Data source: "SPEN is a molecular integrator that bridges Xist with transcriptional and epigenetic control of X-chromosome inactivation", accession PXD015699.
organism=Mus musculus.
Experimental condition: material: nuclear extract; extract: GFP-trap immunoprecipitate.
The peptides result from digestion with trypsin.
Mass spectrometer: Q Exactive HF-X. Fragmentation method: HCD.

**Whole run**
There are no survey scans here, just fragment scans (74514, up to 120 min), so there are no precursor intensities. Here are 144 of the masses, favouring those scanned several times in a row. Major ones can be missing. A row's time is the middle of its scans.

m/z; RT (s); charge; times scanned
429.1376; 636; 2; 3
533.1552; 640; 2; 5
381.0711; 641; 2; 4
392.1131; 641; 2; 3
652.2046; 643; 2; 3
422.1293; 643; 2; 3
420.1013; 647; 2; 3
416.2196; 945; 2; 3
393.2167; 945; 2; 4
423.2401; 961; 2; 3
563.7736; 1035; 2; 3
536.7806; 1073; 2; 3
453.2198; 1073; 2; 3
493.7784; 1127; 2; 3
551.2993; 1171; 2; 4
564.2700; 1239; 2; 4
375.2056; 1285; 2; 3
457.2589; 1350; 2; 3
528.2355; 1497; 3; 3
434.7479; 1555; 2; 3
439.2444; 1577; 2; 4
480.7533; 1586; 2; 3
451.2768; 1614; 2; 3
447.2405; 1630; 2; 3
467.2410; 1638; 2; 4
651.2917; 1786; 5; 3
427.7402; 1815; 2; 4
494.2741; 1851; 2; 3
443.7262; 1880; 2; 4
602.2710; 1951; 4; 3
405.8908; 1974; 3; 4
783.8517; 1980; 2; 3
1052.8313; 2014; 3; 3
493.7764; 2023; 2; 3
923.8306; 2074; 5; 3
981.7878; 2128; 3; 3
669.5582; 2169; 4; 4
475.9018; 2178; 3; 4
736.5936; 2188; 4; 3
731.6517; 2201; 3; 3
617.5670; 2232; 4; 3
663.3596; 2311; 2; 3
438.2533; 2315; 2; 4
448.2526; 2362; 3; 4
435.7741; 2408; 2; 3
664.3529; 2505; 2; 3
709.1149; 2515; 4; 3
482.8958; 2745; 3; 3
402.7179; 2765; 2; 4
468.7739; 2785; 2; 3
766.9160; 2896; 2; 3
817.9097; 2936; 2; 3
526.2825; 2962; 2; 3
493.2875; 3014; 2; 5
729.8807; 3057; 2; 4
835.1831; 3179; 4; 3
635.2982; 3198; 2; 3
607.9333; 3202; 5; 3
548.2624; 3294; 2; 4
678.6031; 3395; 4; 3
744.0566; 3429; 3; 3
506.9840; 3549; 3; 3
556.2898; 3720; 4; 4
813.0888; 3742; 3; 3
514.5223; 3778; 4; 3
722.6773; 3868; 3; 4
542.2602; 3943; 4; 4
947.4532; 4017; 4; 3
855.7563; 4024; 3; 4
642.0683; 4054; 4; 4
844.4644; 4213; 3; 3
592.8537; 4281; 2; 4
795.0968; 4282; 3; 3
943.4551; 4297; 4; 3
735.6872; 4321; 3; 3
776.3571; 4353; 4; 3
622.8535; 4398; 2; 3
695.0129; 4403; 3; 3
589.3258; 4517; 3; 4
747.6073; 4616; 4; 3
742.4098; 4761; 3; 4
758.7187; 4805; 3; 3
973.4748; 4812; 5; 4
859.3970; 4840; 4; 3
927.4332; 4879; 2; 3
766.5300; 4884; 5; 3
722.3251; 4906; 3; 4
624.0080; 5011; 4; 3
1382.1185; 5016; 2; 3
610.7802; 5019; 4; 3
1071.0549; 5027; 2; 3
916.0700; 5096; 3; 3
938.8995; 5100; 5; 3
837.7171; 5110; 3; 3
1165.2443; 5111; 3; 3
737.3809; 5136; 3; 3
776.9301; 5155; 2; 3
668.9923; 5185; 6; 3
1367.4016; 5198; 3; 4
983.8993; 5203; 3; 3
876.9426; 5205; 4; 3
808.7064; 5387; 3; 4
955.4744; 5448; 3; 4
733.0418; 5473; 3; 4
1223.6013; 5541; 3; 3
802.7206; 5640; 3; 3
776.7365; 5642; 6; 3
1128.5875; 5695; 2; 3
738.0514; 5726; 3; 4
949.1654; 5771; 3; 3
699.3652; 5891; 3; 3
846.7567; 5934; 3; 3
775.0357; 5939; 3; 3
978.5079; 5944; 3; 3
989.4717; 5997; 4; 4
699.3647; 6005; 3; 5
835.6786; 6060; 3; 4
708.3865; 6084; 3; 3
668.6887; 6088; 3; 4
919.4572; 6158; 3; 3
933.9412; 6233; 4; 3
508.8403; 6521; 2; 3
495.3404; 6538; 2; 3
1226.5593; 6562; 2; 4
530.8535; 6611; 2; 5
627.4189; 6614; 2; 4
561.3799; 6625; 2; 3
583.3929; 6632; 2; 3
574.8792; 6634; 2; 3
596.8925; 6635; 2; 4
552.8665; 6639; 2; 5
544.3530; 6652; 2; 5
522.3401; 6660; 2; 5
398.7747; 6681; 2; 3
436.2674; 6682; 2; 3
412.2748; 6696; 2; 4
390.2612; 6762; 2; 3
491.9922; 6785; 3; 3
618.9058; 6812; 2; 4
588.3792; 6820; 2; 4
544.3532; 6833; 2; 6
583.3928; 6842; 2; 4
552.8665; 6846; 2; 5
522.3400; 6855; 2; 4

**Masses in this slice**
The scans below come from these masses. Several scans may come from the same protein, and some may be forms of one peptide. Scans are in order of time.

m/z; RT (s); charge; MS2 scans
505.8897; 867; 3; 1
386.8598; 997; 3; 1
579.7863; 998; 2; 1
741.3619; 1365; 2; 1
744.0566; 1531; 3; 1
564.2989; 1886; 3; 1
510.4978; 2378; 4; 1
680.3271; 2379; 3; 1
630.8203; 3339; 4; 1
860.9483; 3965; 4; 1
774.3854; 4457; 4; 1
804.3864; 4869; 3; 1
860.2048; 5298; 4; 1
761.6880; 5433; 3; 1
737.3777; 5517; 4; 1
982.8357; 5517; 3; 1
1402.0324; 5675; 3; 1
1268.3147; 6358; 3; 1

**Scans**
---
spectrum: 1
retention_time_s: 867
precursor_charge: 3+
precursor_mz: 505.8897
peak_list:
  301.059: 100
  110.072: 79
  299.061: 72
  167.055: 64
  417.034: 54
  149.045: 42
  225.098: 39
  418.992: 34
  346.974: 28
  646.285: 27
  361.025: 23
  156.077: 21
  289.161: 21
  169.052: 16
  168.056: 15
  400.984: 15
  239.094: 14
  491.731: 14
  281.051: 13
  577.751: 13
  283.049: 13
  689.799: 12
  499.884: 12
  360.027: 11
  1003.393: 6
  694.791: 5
Fragment annotation: immonium H = 110.07, b2 = 225.10, y13++ = 646.29, y3 = 289.16, y10++ = 491.73, y12++ = 577.75, y14++ = 689.80, parent-H2O+++ = 499.88
Sequence: HSHGDGGNRHGDGGR [90%]

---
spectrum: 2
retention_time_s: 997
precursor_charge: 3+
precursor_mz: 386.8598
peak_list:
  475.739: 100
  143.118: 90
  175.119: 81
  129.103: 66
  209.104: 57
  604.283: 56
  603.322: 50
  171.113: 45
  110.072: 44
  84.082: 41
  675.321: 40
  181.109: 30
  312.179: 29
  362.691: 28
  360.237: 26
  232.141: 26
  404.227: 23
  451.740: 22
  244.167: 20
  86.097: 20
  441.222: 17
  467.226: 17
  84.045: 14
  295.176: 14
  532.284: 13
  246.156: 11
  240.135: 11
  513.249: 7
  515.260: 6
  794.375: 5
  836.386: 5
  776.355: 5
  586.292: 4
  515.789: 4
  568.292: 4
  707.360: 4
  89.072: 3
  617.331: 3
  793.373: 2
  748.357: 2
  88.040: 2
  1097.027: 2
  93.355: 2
Fragment annotation: y7++ = 475.74, y1 = 175.12, b2 = 209.10, immonium H = 110.07, b6-NH3 = 675.32, a2 = 181.11, y5++ = 362.69, y3 = 467.23, immonium E-H2O = 84.05, y6-NH3 = 836.39, int(PETRYE) = 776.36
Sequence: AHPETRYER [95%]

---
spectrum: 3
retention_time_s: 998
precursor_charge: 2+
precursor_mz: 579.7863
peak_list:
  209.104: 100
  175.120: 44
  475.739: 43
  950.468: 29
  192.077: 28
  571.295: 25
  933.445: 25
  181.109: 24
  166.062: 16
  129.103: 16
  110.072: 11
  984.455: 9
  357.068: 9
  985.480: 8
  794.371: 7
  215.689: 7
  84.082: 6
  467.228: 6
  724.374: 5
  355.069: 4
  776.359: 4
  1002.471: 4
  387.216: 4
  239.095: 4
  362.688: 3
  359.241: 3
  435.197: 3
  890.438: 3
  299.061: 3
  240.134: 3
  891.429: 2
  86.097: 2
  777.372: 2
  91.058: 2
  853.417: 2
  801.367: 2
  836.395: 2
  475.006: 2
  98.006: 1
The same neutral mass as scan 2, in a different charge state and at about the same time. Recurring here: that scan's b2, y1, y3, y5++ and y7++.
Fragment annotation: b2 = 209.10, y1 = 175.12, y7++ = 475.74, y7 = 950.47, y7-NH3 = 933.45, a2 = 181.11, immonium H = 110.07, b8 = 984.46, y3 = 467.23, y5 = 724.37, int(PETRYE) = 776.36, y5++ = 362.69, b4 = 435.20, y6 = 853.42, y6-NH3 = 836.40
Sequence: AHPETRYER [99%]

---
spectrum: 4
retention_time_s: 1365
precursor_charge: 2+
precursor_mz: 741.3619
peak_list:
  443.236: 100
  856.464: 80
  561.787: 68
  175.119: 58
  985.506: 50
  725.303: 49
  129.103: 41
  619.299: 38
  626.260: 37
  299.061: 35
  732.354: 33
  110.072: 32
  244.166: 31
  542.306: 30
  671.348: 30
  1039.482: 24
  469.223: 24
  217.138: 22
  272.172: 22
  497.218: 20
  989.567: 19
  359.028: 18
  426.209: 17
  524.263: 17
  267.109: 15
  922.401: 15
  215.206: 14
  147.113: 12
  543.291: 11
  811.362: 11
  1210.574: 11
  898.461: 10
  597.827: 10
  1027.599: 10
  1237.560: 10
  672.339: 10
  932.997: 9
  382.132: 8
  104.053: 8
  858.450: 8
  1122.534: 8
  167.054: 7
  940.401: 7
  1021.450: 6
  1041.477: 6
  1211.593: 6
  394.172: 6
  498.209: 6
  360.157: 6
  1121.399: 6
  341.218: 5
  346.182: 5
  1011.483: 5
Fragment annotation: y4 = 443.24, y8 = 856.46, y10++ = 561.79, y1 = 175.12, y9 = 985.51, y11++ = 619.30, b5 = 626.26, parent-H2O++ = 732.35, immonium H = 110.07, y5 = 542.31, y6 = 671.35, b9 = 1039.48, a4 = 469.22, a2 = 217.14, b4 = 497.22, y4-NH3 = 426.21, int(HE) = 267.11, b8-H2O = 922.40, immonium M = 104.05, b3 = 360.16, y3 = 346.18
Sequence: MLDHEGKEVPGNR [99%]

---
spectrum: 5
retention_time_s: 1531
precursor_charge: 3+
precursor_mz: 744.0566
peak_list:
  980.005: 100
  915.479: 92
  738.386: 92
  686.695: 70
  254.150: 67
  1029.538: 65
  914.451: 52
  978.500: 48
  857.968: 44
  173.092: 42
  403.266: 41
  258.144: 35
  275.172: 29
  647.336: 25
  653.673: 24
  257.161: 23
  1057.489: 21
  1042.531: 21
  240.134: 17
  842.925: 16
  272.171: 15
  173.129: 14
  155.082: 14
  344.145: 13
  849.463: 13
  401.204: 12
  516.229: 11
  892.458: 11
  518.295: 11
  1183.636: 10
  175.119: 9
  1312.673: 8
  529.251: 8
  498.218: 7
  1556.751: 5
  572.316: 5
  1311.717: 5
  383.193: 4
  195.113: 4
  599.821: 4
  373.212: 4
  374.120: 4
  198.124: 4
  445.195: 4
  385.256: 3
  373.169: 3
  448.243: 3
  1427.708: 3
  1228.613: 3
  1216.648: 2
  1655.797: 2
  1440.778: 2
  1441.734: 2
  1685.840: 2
Fragment annotation: no assignments
Sequence: unassigned

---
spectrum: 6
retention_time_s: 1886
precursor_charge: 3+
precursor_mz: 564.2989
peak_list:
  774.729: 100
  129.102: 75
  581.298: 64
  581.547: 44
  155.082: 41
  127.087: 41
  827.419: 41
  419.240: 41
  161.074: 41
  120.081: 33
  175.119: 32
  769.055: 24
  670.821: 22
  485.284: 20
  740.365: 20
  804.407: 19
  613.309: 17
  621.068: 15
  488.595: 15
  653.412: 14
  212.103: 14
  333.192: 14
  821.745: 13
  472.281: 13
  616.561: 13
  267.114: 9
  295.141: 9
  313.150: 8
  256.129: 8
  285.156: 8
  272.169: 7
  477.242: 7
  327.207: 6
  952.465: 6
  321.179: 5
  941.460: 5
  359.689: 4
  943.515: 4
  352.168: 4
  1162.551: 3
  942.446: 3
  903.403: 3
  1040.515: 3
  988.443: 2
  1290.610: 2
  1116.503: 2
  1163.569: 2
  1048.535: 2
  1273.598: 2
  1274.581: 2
Fragment annotation: no assignments
Sequence: no reliable match

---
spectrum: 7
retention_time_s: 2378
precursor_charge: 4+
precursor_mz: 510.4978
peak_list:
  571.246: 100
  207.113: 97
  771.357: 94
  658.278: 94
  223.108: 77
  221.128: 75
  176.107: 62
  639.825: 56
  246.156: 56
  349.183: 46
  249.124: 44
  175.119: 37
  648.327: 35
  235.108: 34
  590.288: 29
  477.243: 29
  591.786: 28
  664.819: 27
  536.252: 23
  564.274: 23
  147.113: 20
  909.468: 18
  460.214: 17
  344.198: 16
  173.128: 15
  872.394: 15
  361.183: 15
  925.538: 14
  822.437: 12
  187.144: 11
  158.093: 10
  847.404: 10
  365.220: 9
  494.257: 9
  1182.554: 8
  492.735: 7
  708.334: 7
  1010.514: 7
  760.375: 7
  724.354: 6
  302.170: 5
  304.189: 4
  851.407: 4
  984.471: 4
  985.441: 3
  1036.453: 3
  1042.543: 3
Fragment annotation: y3 = 349.18, y1 = 175.12, y4 = 477.24, b13++ = 664.82, b10++ = 536.25, y5 = 564.27, y4-NH3 = 460.21, y1-NH3 = 158.09, b8 = 847.40, b9++ = 492.74, b7 = 760.38, b9 = 984.47
Sequence: FGDRNGLSHSLSGFSQSSR [99%]

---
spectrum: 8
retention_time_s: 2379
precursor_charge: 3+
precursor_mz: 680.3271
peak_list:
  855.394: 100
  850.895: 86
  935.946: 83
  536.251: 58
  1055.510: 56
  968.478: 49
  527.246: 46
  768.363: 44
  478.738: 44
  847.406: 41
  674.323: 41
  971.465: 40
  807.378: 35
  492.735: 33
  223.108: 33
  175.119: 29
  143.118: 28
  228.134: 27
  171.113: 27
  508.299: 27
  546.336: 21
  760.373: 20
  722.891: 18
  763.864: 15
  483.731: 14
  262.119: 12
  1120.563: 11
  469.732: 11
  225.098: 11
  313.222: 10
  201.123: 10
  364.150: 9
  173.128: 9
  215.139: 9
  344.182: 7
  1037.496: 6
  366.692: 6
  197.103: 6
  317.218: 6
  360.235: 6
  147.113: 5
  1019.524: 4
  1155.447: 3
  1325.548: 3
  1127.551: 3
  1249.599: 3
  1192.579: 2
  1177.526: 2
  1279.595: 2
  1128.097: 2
Same neutral mass as scan 7, at another charge and at about the same time. Shared peaks include that scan's b7, b8, b9++, b10++ and y1.
Fragment annotation: y8 = 855.39, b10++ = 536.25, y10 = 1055.51, y9 = 968.48, b10-H2O++ = 527.25, y7 = 768.36, b8 = 847.41, parent-H2O+++ = 674.32, b9++ = 492.74, y1 = 175.12, int(GL-CO) = 143.12, int(GL) = 171.11, b7 = 760.37, b9-H2O++ = 483.73, int(SH) = 225.10, int(LS) = 201.12, int(LS-CO) = 173.13, y10-H2O = 1037.50, int(SH-CO) = 197.10, y11 = 1192.58, y12 = 1279.60
Sequence: FGDRNGLSHSLSGFSQSSR [90%]

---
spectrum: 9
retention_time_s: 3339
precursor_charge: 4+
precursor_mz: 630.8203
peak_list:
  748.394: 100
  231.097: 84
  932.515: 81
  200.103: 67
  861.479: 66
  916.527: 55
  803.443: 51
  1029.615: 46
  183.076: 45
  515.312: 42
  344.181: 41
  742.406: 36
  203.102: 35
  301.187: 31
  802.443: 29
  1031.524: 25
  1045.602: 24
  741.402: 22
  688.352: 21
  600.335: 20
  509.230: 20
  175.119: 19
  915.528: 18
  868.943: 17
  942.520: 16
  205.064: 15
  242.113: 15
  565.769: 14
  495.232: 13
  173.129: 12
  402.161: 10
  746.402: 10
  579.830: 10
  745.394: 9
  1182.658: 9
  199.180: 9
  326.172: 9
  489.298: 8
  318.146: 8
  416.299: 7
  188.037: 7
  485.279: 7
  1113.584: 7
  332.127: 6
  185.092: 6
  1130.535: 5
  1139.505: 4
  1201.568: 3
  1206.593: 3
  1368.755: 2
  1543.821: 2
Fragment annotation: y8 = 748.39, y10 = 932.52, b2 = 200.10, y9 = 861.48, b2-NH3 = 183.08, y20++ = 1031.52, y11 = 1045.60, y1 = 175.12, y17++ = 868.94, y12 = 1182.66, int(PDL) = 326.17
Sequence: AQASTPDLGHSSWHLALGGGTVTTR [90%]

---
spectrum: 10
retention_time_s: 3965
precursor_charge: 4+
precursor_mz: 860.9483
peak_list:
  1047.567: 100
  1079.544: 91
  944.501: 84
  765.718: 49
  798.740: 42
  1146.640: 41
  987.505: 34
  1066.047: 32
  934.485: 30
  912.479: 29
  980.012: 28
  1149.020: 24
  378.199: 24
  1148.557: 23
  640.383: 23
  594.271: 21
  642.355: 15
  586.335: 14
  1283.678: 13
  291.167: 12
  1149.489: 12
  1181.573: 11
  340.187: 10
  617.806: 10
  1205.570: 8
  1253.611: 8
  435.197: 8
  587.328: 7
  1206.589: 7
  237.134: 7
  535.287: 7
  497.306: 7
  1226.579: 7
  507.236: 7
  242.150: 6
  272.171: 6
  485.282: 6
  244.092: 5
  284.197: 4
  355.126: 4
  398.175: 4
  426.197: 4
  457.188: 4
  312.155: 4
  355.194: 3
Fragment annotation: y10 = 1047.57, b19++ = 1079.54, b20+++ = 765.72, b21+++ = 798.74, y11 = 1146.64, y9 = 934.49, y4 = 378.20, y6 = 594.27, y12++ = 642.36, y12 = 1283.68, y3 = 291.17, b9++ = 617.81, b3 = 435.20, int(VH) = 237.13, y5 = 507.24, int(LQ) = 242.15, int(EN) = 244.09
Sequence: DYRPVHYFRPVVAATAENAHVLQVLSESSGK [90%]

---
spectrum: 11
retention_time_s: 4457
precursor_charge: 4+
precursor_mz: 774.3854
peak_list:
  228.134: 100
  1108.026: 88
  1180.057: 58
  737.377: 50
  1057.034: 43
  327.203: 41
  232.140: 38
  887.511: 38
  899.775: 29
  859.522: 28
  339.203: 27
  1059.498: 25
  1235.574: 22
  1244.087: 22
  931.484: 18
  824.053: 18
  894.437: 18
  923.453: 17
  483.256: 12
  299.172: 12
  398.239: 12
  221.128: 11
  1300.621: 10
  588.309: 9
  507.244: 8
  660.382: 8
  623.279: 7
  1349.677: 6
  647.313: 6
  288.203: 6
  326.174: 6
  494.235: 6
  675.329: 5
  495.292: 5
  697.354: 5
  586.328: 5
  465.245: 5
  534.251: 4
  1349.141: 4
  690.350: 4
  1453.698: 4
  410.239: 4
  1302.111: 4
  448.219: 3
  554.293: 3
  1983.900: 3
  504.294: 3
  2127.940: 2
Fragment annotation: b2 = 228.13, y19++ = 1108.03, y21++ = 1180.06, b20-H2O++ = 1057.03, b3 = 327.20, y2 = 232.14, y24+++ = 899.78, int(PLQ) = 339.20, y18++ = 1059.50, y22-NH3++ = 1235.57, y22++ = 1244.09, y25+++ = 923.45, int(PLQGS) = 483.26, int(QVA) = 299.17, b4 = 398.24, y23++ = 1300.62, y5 = 623.28, int(PPLSHD) = 647.31, y4 = 494.24, b5 = 495.29, y24++ = 1349.14, y12 = 1453.70, int(APLQ) = 410.24
Sequence: VQVAPLQGSPPLSHDDRGFEVIEEFDGR [90%]

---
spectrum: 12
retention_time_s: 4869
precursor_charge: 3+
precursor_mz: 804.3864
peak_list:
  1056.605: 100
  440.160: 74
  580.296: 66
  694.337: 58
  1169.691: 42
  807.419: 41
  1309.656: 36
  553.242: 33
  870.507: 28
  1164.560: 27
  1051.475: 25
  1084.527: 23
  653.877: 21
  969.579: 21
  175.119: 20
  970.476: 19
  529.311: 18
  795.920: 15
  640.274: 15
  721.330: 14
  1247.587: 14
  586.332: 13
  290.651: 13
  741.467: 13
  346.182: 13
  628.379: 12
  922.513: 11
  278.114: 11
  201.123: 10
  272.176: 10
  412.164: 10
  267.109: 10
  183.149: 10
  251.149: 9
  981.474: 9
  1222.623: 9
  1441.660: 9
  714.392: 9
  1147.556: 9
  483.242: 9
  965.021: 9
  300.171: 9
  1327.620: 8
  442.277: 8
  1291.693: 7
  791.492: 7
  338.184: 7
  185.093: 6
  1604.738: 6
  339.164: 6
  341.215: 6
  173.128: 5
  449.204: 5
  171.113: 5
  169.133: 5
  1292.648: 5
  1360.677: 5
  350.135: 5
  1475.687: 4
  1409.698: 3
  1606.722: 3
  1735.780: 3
Fragment annotation: y5 = 580.30, y6 = 694.34, b10 = 1164.56, b9 = 1051.48, y9 = 1084.53, y1 = 175.12, y8 = 970.48, b12++ = 721.33, y10 = 1247.59, y5++ = 290.65, y3 = 346.18, b12 = 1441.66, y4 = 483.24, b11 = 1327.62, b13 = 1604.74, y6-NH3++ = 339.16, int(VFSD) = 449.20, y11 = 1360.68, int(FSD) = 350.14, y12 = 1475.69, y14 = 1735.78
Sequence: KVFSDVMEDLYNYINPHNGR [99%]

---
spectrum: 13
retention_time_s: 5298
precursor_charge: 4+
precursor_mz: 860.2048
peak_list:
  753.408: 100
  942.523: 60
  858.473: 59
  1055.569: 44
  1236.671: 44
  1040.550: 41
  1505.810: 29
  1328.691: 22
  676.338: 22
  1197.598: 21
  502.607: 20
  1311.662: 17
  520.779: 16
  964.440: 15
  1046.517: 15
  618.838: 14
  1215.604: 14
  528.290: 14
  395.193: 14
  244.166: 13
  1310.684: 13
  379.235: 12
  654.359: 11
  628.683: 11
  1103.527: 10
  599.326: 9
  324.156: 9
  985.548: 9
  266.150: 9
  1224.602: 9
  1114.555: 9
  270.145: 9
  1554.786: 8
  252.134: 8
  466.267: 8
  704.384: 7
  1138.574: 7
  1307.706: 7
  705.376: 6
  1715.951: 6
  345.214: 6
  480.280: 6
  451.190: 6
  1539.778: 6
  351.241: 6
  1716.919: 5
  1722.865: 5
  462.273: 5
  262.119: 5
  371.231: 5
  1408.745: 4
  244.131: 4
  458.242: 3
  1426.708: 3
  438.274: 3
Fragment annotation: y14++ = 753.41, y18++ = 942.52, y16++ = 858.47, y20++ = 1055.57, y11 = 1236.67, y9 = 1040.55, y14 = 1505.81, b11 = 1328.69, b10-H2O = 1197.60, y14+++ = 502.61, b11-NH3 = 1311.66, y9++ = 520.78, y11++ = 618.84, b10 = 1215.60, y4 = 528.29, int(PEPA) = 395.19, b11-H2O = 1310.68, int(PAPL) = 379.24, y12++ = 654.36, y18+++ = 628.68, y5 = 599.33, int(PEP) = 324.16, int(PAP) = 266.15, b9 = 1114.56, int(PTA) = 270.15, b13 = 1554.79, int(PTA-H2O) = 252.13, int(PTAPV) = 466.27, y12 = 1307.71, y16 = 1715.95, int(PLPTA) = 480.28, b15 = 1722.87, int(FN) = 262.12, y13 = 1408.75, b2 = 244.13
Sequence: DKYSVFNFLTLPEPAPLPTAPVPSEKAPQQR [90%]

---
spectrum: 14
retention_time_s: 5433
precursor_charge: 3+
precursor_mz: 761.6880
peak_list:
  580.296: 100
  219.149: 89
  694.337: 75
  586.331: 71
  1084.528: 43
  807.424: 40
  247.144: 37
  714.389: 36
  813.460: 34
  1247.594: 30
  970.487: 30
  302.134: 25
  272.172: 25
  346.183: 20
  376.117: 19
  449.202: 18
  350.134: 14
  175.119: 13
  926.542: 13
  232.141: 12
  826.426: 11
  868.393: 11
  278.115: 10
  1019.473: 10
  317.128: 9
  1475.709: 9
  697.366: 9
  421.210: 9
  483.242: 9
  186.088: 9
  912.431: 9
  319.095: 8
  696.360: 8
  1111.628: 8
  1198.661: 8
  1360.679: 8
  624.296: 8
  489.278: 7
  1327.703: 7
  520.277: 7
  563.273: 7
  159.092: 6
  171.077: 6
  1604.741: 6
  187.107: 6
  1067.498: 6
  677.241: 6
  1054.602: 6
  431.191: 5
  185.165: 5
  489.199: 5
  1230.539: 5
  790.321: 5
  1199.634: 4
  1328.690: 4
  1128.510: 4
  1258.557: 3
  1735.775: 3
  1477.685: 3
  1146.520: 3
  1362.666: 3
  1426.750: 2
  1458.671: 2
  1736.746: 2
Against scan 12, this peptide measures about 128.10 Da lighter. The peaks in common include that scan's y5, y6, y8, y9, y10, y11, y12 and y14.
Fragment annotation: y5 = 580.30, a2 = 219.15, y6 = 694.34, y9 = 1084.53, y7 = 807.42, b2 = 247.14, y10 = 1247.59, y8 = 970.49, int(SDV) = 302.13, y3 = 346.18, int(MED) = 376.12, b4 = 449.20, int(FSD) = 350.13, y1 = 175.12, y2 = 232.14, y14++ = 868.39, int(YN) = 278.12, y12 = 1475.71, a4 = 421.21, y4 = 483.24, y11 = 1360.68, y10++ = 624.30, y5-NH3 = 563.27, y13 = 1604.74, y9-NH3 = 1067.50, b4-H2O = 431.19, int(MEDL) = 489.20, y14 = 1735.78, y12-NH3 = 1458.67
Sequence: VFSDVMEDLYNYINPHNGR [99%]

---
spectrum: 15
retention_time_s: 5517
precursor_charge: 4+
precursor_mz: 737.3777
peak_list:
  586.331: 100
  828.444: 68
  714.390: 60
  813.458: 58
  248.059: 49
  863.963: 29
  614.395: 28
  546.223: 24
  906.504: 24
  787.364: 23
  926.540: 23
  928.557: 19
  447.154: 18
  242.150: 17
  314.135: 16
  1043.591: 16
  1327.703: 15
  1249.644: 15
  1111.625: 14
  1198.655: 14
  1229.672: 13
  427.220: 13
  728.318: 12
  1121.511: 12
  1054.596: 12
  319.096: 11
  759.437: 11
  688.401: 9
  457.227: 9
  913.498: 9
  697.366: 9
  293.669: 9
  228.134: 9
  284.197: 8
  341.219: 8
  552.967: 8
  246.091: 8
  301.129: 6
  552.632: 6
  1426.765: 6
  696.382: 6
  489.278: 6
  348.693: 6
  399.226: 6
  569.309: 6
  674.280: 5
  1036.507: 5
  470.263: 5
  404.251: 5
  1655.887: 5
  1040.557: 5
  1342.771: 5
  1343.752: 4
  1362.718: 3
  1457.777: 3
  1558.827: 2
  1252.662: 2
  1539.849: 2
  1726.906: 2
Fragment annotation: y13++ = 828.44, y14++ = 863.96, y5 = 614.40, y7 = 928.56, int(PTD) = 314.14, y8 = 1043.59, y9 = 1229.67, int(PTDL) = 427.22, b9 = 1121.51, y15++ = 913.50, b3 = 284.20, y13+++ iso1 = 552.97, y13+++ = 552.63, y3 = 404.25, y13 = 1655.89, y11 = 1457.78, y12 = 1558.83, y14 = 1726.91
Sequence: GILQYDMWNVAPTDLWDWKPLKEK [99%]

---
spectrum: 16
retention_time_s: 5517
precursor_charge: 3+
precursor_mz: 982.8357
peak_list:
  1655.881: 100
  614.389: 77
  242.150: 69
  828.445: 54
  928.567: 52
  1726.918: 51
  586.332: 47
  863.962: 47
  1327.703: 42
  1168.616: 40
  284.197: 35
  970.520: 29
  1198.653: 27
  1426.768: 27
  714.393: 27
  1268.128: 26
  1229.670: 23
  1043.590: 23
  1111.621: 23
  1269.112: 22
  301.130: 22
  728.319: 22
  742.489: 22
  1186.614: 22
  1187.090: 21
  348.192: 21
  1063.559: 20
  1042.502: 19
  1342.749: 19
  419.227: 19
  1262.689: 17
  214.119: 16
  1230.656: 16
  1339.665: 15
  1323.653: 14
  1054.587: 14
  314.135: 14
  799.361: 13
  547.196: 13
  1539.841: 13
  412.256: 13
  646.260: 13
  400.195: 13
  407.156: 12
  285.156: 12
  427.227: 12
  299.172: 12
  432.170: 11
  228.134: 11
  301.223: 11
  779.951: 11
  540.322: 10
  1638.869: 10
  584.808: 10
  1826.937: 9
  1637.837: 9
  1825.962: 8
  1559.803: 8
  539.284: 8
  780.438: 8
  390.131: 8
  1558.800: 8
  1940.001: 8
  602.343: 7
Same neutral mass as scan 15, at another charge and at about the same time. The peaks in common include scan 15's y5, y7, y8, y9, y13, y13++, y14 and y14++.
Fragment annotation: y13 = 1655.88, y5 = 614.39, int(LQ) = 242.15, y13++ = 828.45, y7 = 928.57, y14 = 1726.92, y14++ = 863.96, b3 = 284.20, y16++ = 970.52, y20++ = 1268.13, y9 = 1229.67, y8 = 1043.59, int(WN) = 301.13, y6 = 742.49, y17++ = 1063.56, y10 = 1342.75, int(NV) = 214.12, int(PTD) = 314.14, int(DMWN) = 547.20, b4 = 412.26, int(QYD) = 407.16, int(NVA) = 285.16, int(MWN) = 432.17, y13-NH3 = 1638.87
Sequence: GILQYDMWNVAPTDLWDWKPLKEK [99%]

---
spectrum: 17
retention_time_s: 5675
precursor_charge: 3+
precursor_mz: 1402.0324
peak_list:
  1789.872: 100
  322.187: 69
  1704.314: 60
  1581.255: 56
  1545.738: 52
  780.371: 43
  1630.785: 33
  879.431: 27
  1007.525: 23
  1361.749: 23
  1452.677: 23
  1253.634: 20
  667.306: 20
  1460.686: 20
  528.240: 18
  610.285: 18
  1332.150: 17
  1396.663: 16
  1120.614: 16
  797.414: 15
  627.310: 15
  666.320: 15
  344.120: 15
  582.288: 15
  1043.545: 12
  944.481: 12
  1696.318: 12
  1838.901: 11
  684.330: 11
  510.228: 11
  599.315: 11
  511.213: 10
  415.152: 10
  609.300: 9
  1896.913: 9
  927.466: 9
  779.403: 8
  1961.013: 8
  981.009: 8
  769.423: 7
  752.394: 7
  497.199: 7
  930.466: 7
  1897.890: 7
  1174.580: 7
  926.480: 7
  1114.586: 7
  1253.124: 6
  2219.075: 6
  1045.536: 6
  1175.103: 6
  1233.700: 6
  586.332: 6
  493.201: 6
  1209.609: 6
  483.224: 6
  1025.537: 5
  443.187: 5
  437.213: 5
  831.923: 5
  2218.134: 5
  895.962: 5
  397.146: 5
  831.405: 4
Fragment annotation: y2 = 322.19, y31++ = 1704.31, y29++ = 1581.26, y28++ = 1545.74, y6 = 780.37, y30++ = 1630.79, y7 = 879.43, y8 = 1007.53, y11 = 1361.75, b8-NH3 = 667.31, y26++ = 1460.69, b6 = 528.24, b7-NH3 = 610.29, y24++ = 1332.15, y25++ = 1396.66, y9 = 1120.61, b9 = 797.41, b7 = 627.31, y5 = 666.32, int(GGND) = 344.12, b11 = 1043.55, b10 = 944.48, y34++ = 1838.90, b8 = 684.33, b6-H2O = 510.23, a7 = 599.32, b6-NH3 = 511.21, b7-H2O = 609.30, b10-NH3 = 927.47, b9-H2O = 779.40, y17 = 1961.01, y17++ = 981.01, a9 = 769.42, b10-H2O = 926.48, b12 = 1114.59, y22++ = 1253.12, y18++ = 1045.54, y10 = 1233.70, y21++ = 1209.61, b11-H2O = 1025.54, y3 = 437.21, y14++ = 831.92, y19 = 2218.13, y15++ = 895.96
Sequence: LAGGNDVGIFVAGIQEGTSAEQEGLQEGDQILKVNTQDFR [99%]

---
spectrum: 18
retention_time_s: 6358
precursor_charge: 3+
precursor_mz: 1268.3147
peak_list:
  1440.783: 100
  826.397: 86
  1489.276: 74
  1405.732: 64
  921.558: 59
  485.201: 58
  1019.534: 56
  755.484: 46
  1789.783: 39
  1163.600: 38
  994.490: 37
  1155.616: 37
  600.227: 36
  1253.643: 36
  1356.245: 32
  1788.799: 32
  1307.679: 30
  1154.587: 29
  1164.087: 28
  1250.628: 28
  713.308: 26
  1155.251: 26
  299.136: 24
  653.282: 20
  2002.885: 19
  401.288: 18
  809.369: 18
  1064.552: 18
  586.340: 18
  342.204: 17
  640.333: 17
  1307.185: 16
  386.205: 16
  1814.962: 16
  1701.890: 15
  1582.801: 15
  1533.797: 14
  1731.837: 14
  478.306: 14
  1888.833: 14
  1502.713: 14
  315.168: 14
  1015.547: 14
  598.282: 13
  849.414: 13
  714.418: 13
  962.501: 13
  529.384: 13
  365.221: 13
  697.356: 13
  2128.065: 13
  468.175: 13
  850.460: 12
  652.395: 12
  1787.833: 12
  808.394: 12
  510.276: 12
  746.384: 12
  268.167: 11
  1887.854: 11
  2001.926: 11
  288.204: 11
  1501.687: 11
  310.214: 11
Fragment annotation: no assignments
Sequence: no peptide assigned

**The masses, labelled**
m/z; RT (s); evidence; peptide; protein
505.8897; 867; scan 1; HSHGDGGNRHGDGGR; Ddx42
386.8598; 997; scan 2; AHPETRYER; Tjp2
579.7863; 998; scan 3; AHPETRYER; Tjp2
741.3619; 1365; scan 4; MLDHEGKEVPGNR; Isy1
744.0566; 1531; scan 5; unassigned; -
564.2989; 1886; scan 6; unassigned; -
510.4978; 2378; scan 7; FGDRNGLSHSLSGFSQSSR; Nkap
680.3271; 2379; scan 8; FGDRNGLSHSLSGFSQSSR; Nkap
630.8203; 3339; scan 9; AQASTPDLGHSSWHLALGGGTVTTR; Gpatch1
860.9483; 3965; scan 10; DYRPVHYFRPVVAATAENAHVLQVLSESSGK; Gpatch1
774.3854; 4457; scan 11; VQVAPLQGSPPLSHDDRGFEVIEEFDGR; Tjp2
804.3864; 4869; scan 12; KVFSDVMEDLYNYINPHNGR; Rrm1
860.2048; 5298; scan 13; DKYSVFNFLTLPEPAPLPTAPVPSEKAPQQR; Gpatch1
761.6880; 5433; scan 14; VFSDVMEDLYNYINPHNGR; Rrm1
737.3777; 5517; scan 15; GILQYDMWNVAPTDLWDWKPLKEK; Rrm1
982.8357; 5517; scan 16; GILQYDMWNVAPTDLWDWKPLKEK; Rrm1
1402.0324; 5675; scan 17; LAGGNDVGIFVAGIQEGTSAEQEGLQEGDQILKVNTQDFR; Tjp2
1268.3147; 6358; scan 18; unassigned; -

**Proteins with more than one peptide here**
- Scans 2, 3, 11 and 17: 3 peptides of Tight junction protein 2 (Tjp2, Q9Z0U1). These scans cover residues 99-126, 246-254 and 505-544 of its 1167 residues.
- Scans 9, 10 and 13: 3 peptides of G patch domain-containing protein 1 (Gpatch1, Q9DBM1). These scans cover residues 371-401, 475-499 and 643-673 of its 930 residues.
- Scans 12, 14, 15 and 16: 3 peptides of Ribonucleoside-diphosphate reductase large subunit (Rrm1, P07742). These scans cover residues 92-111 and 564-587 of its 792 residues.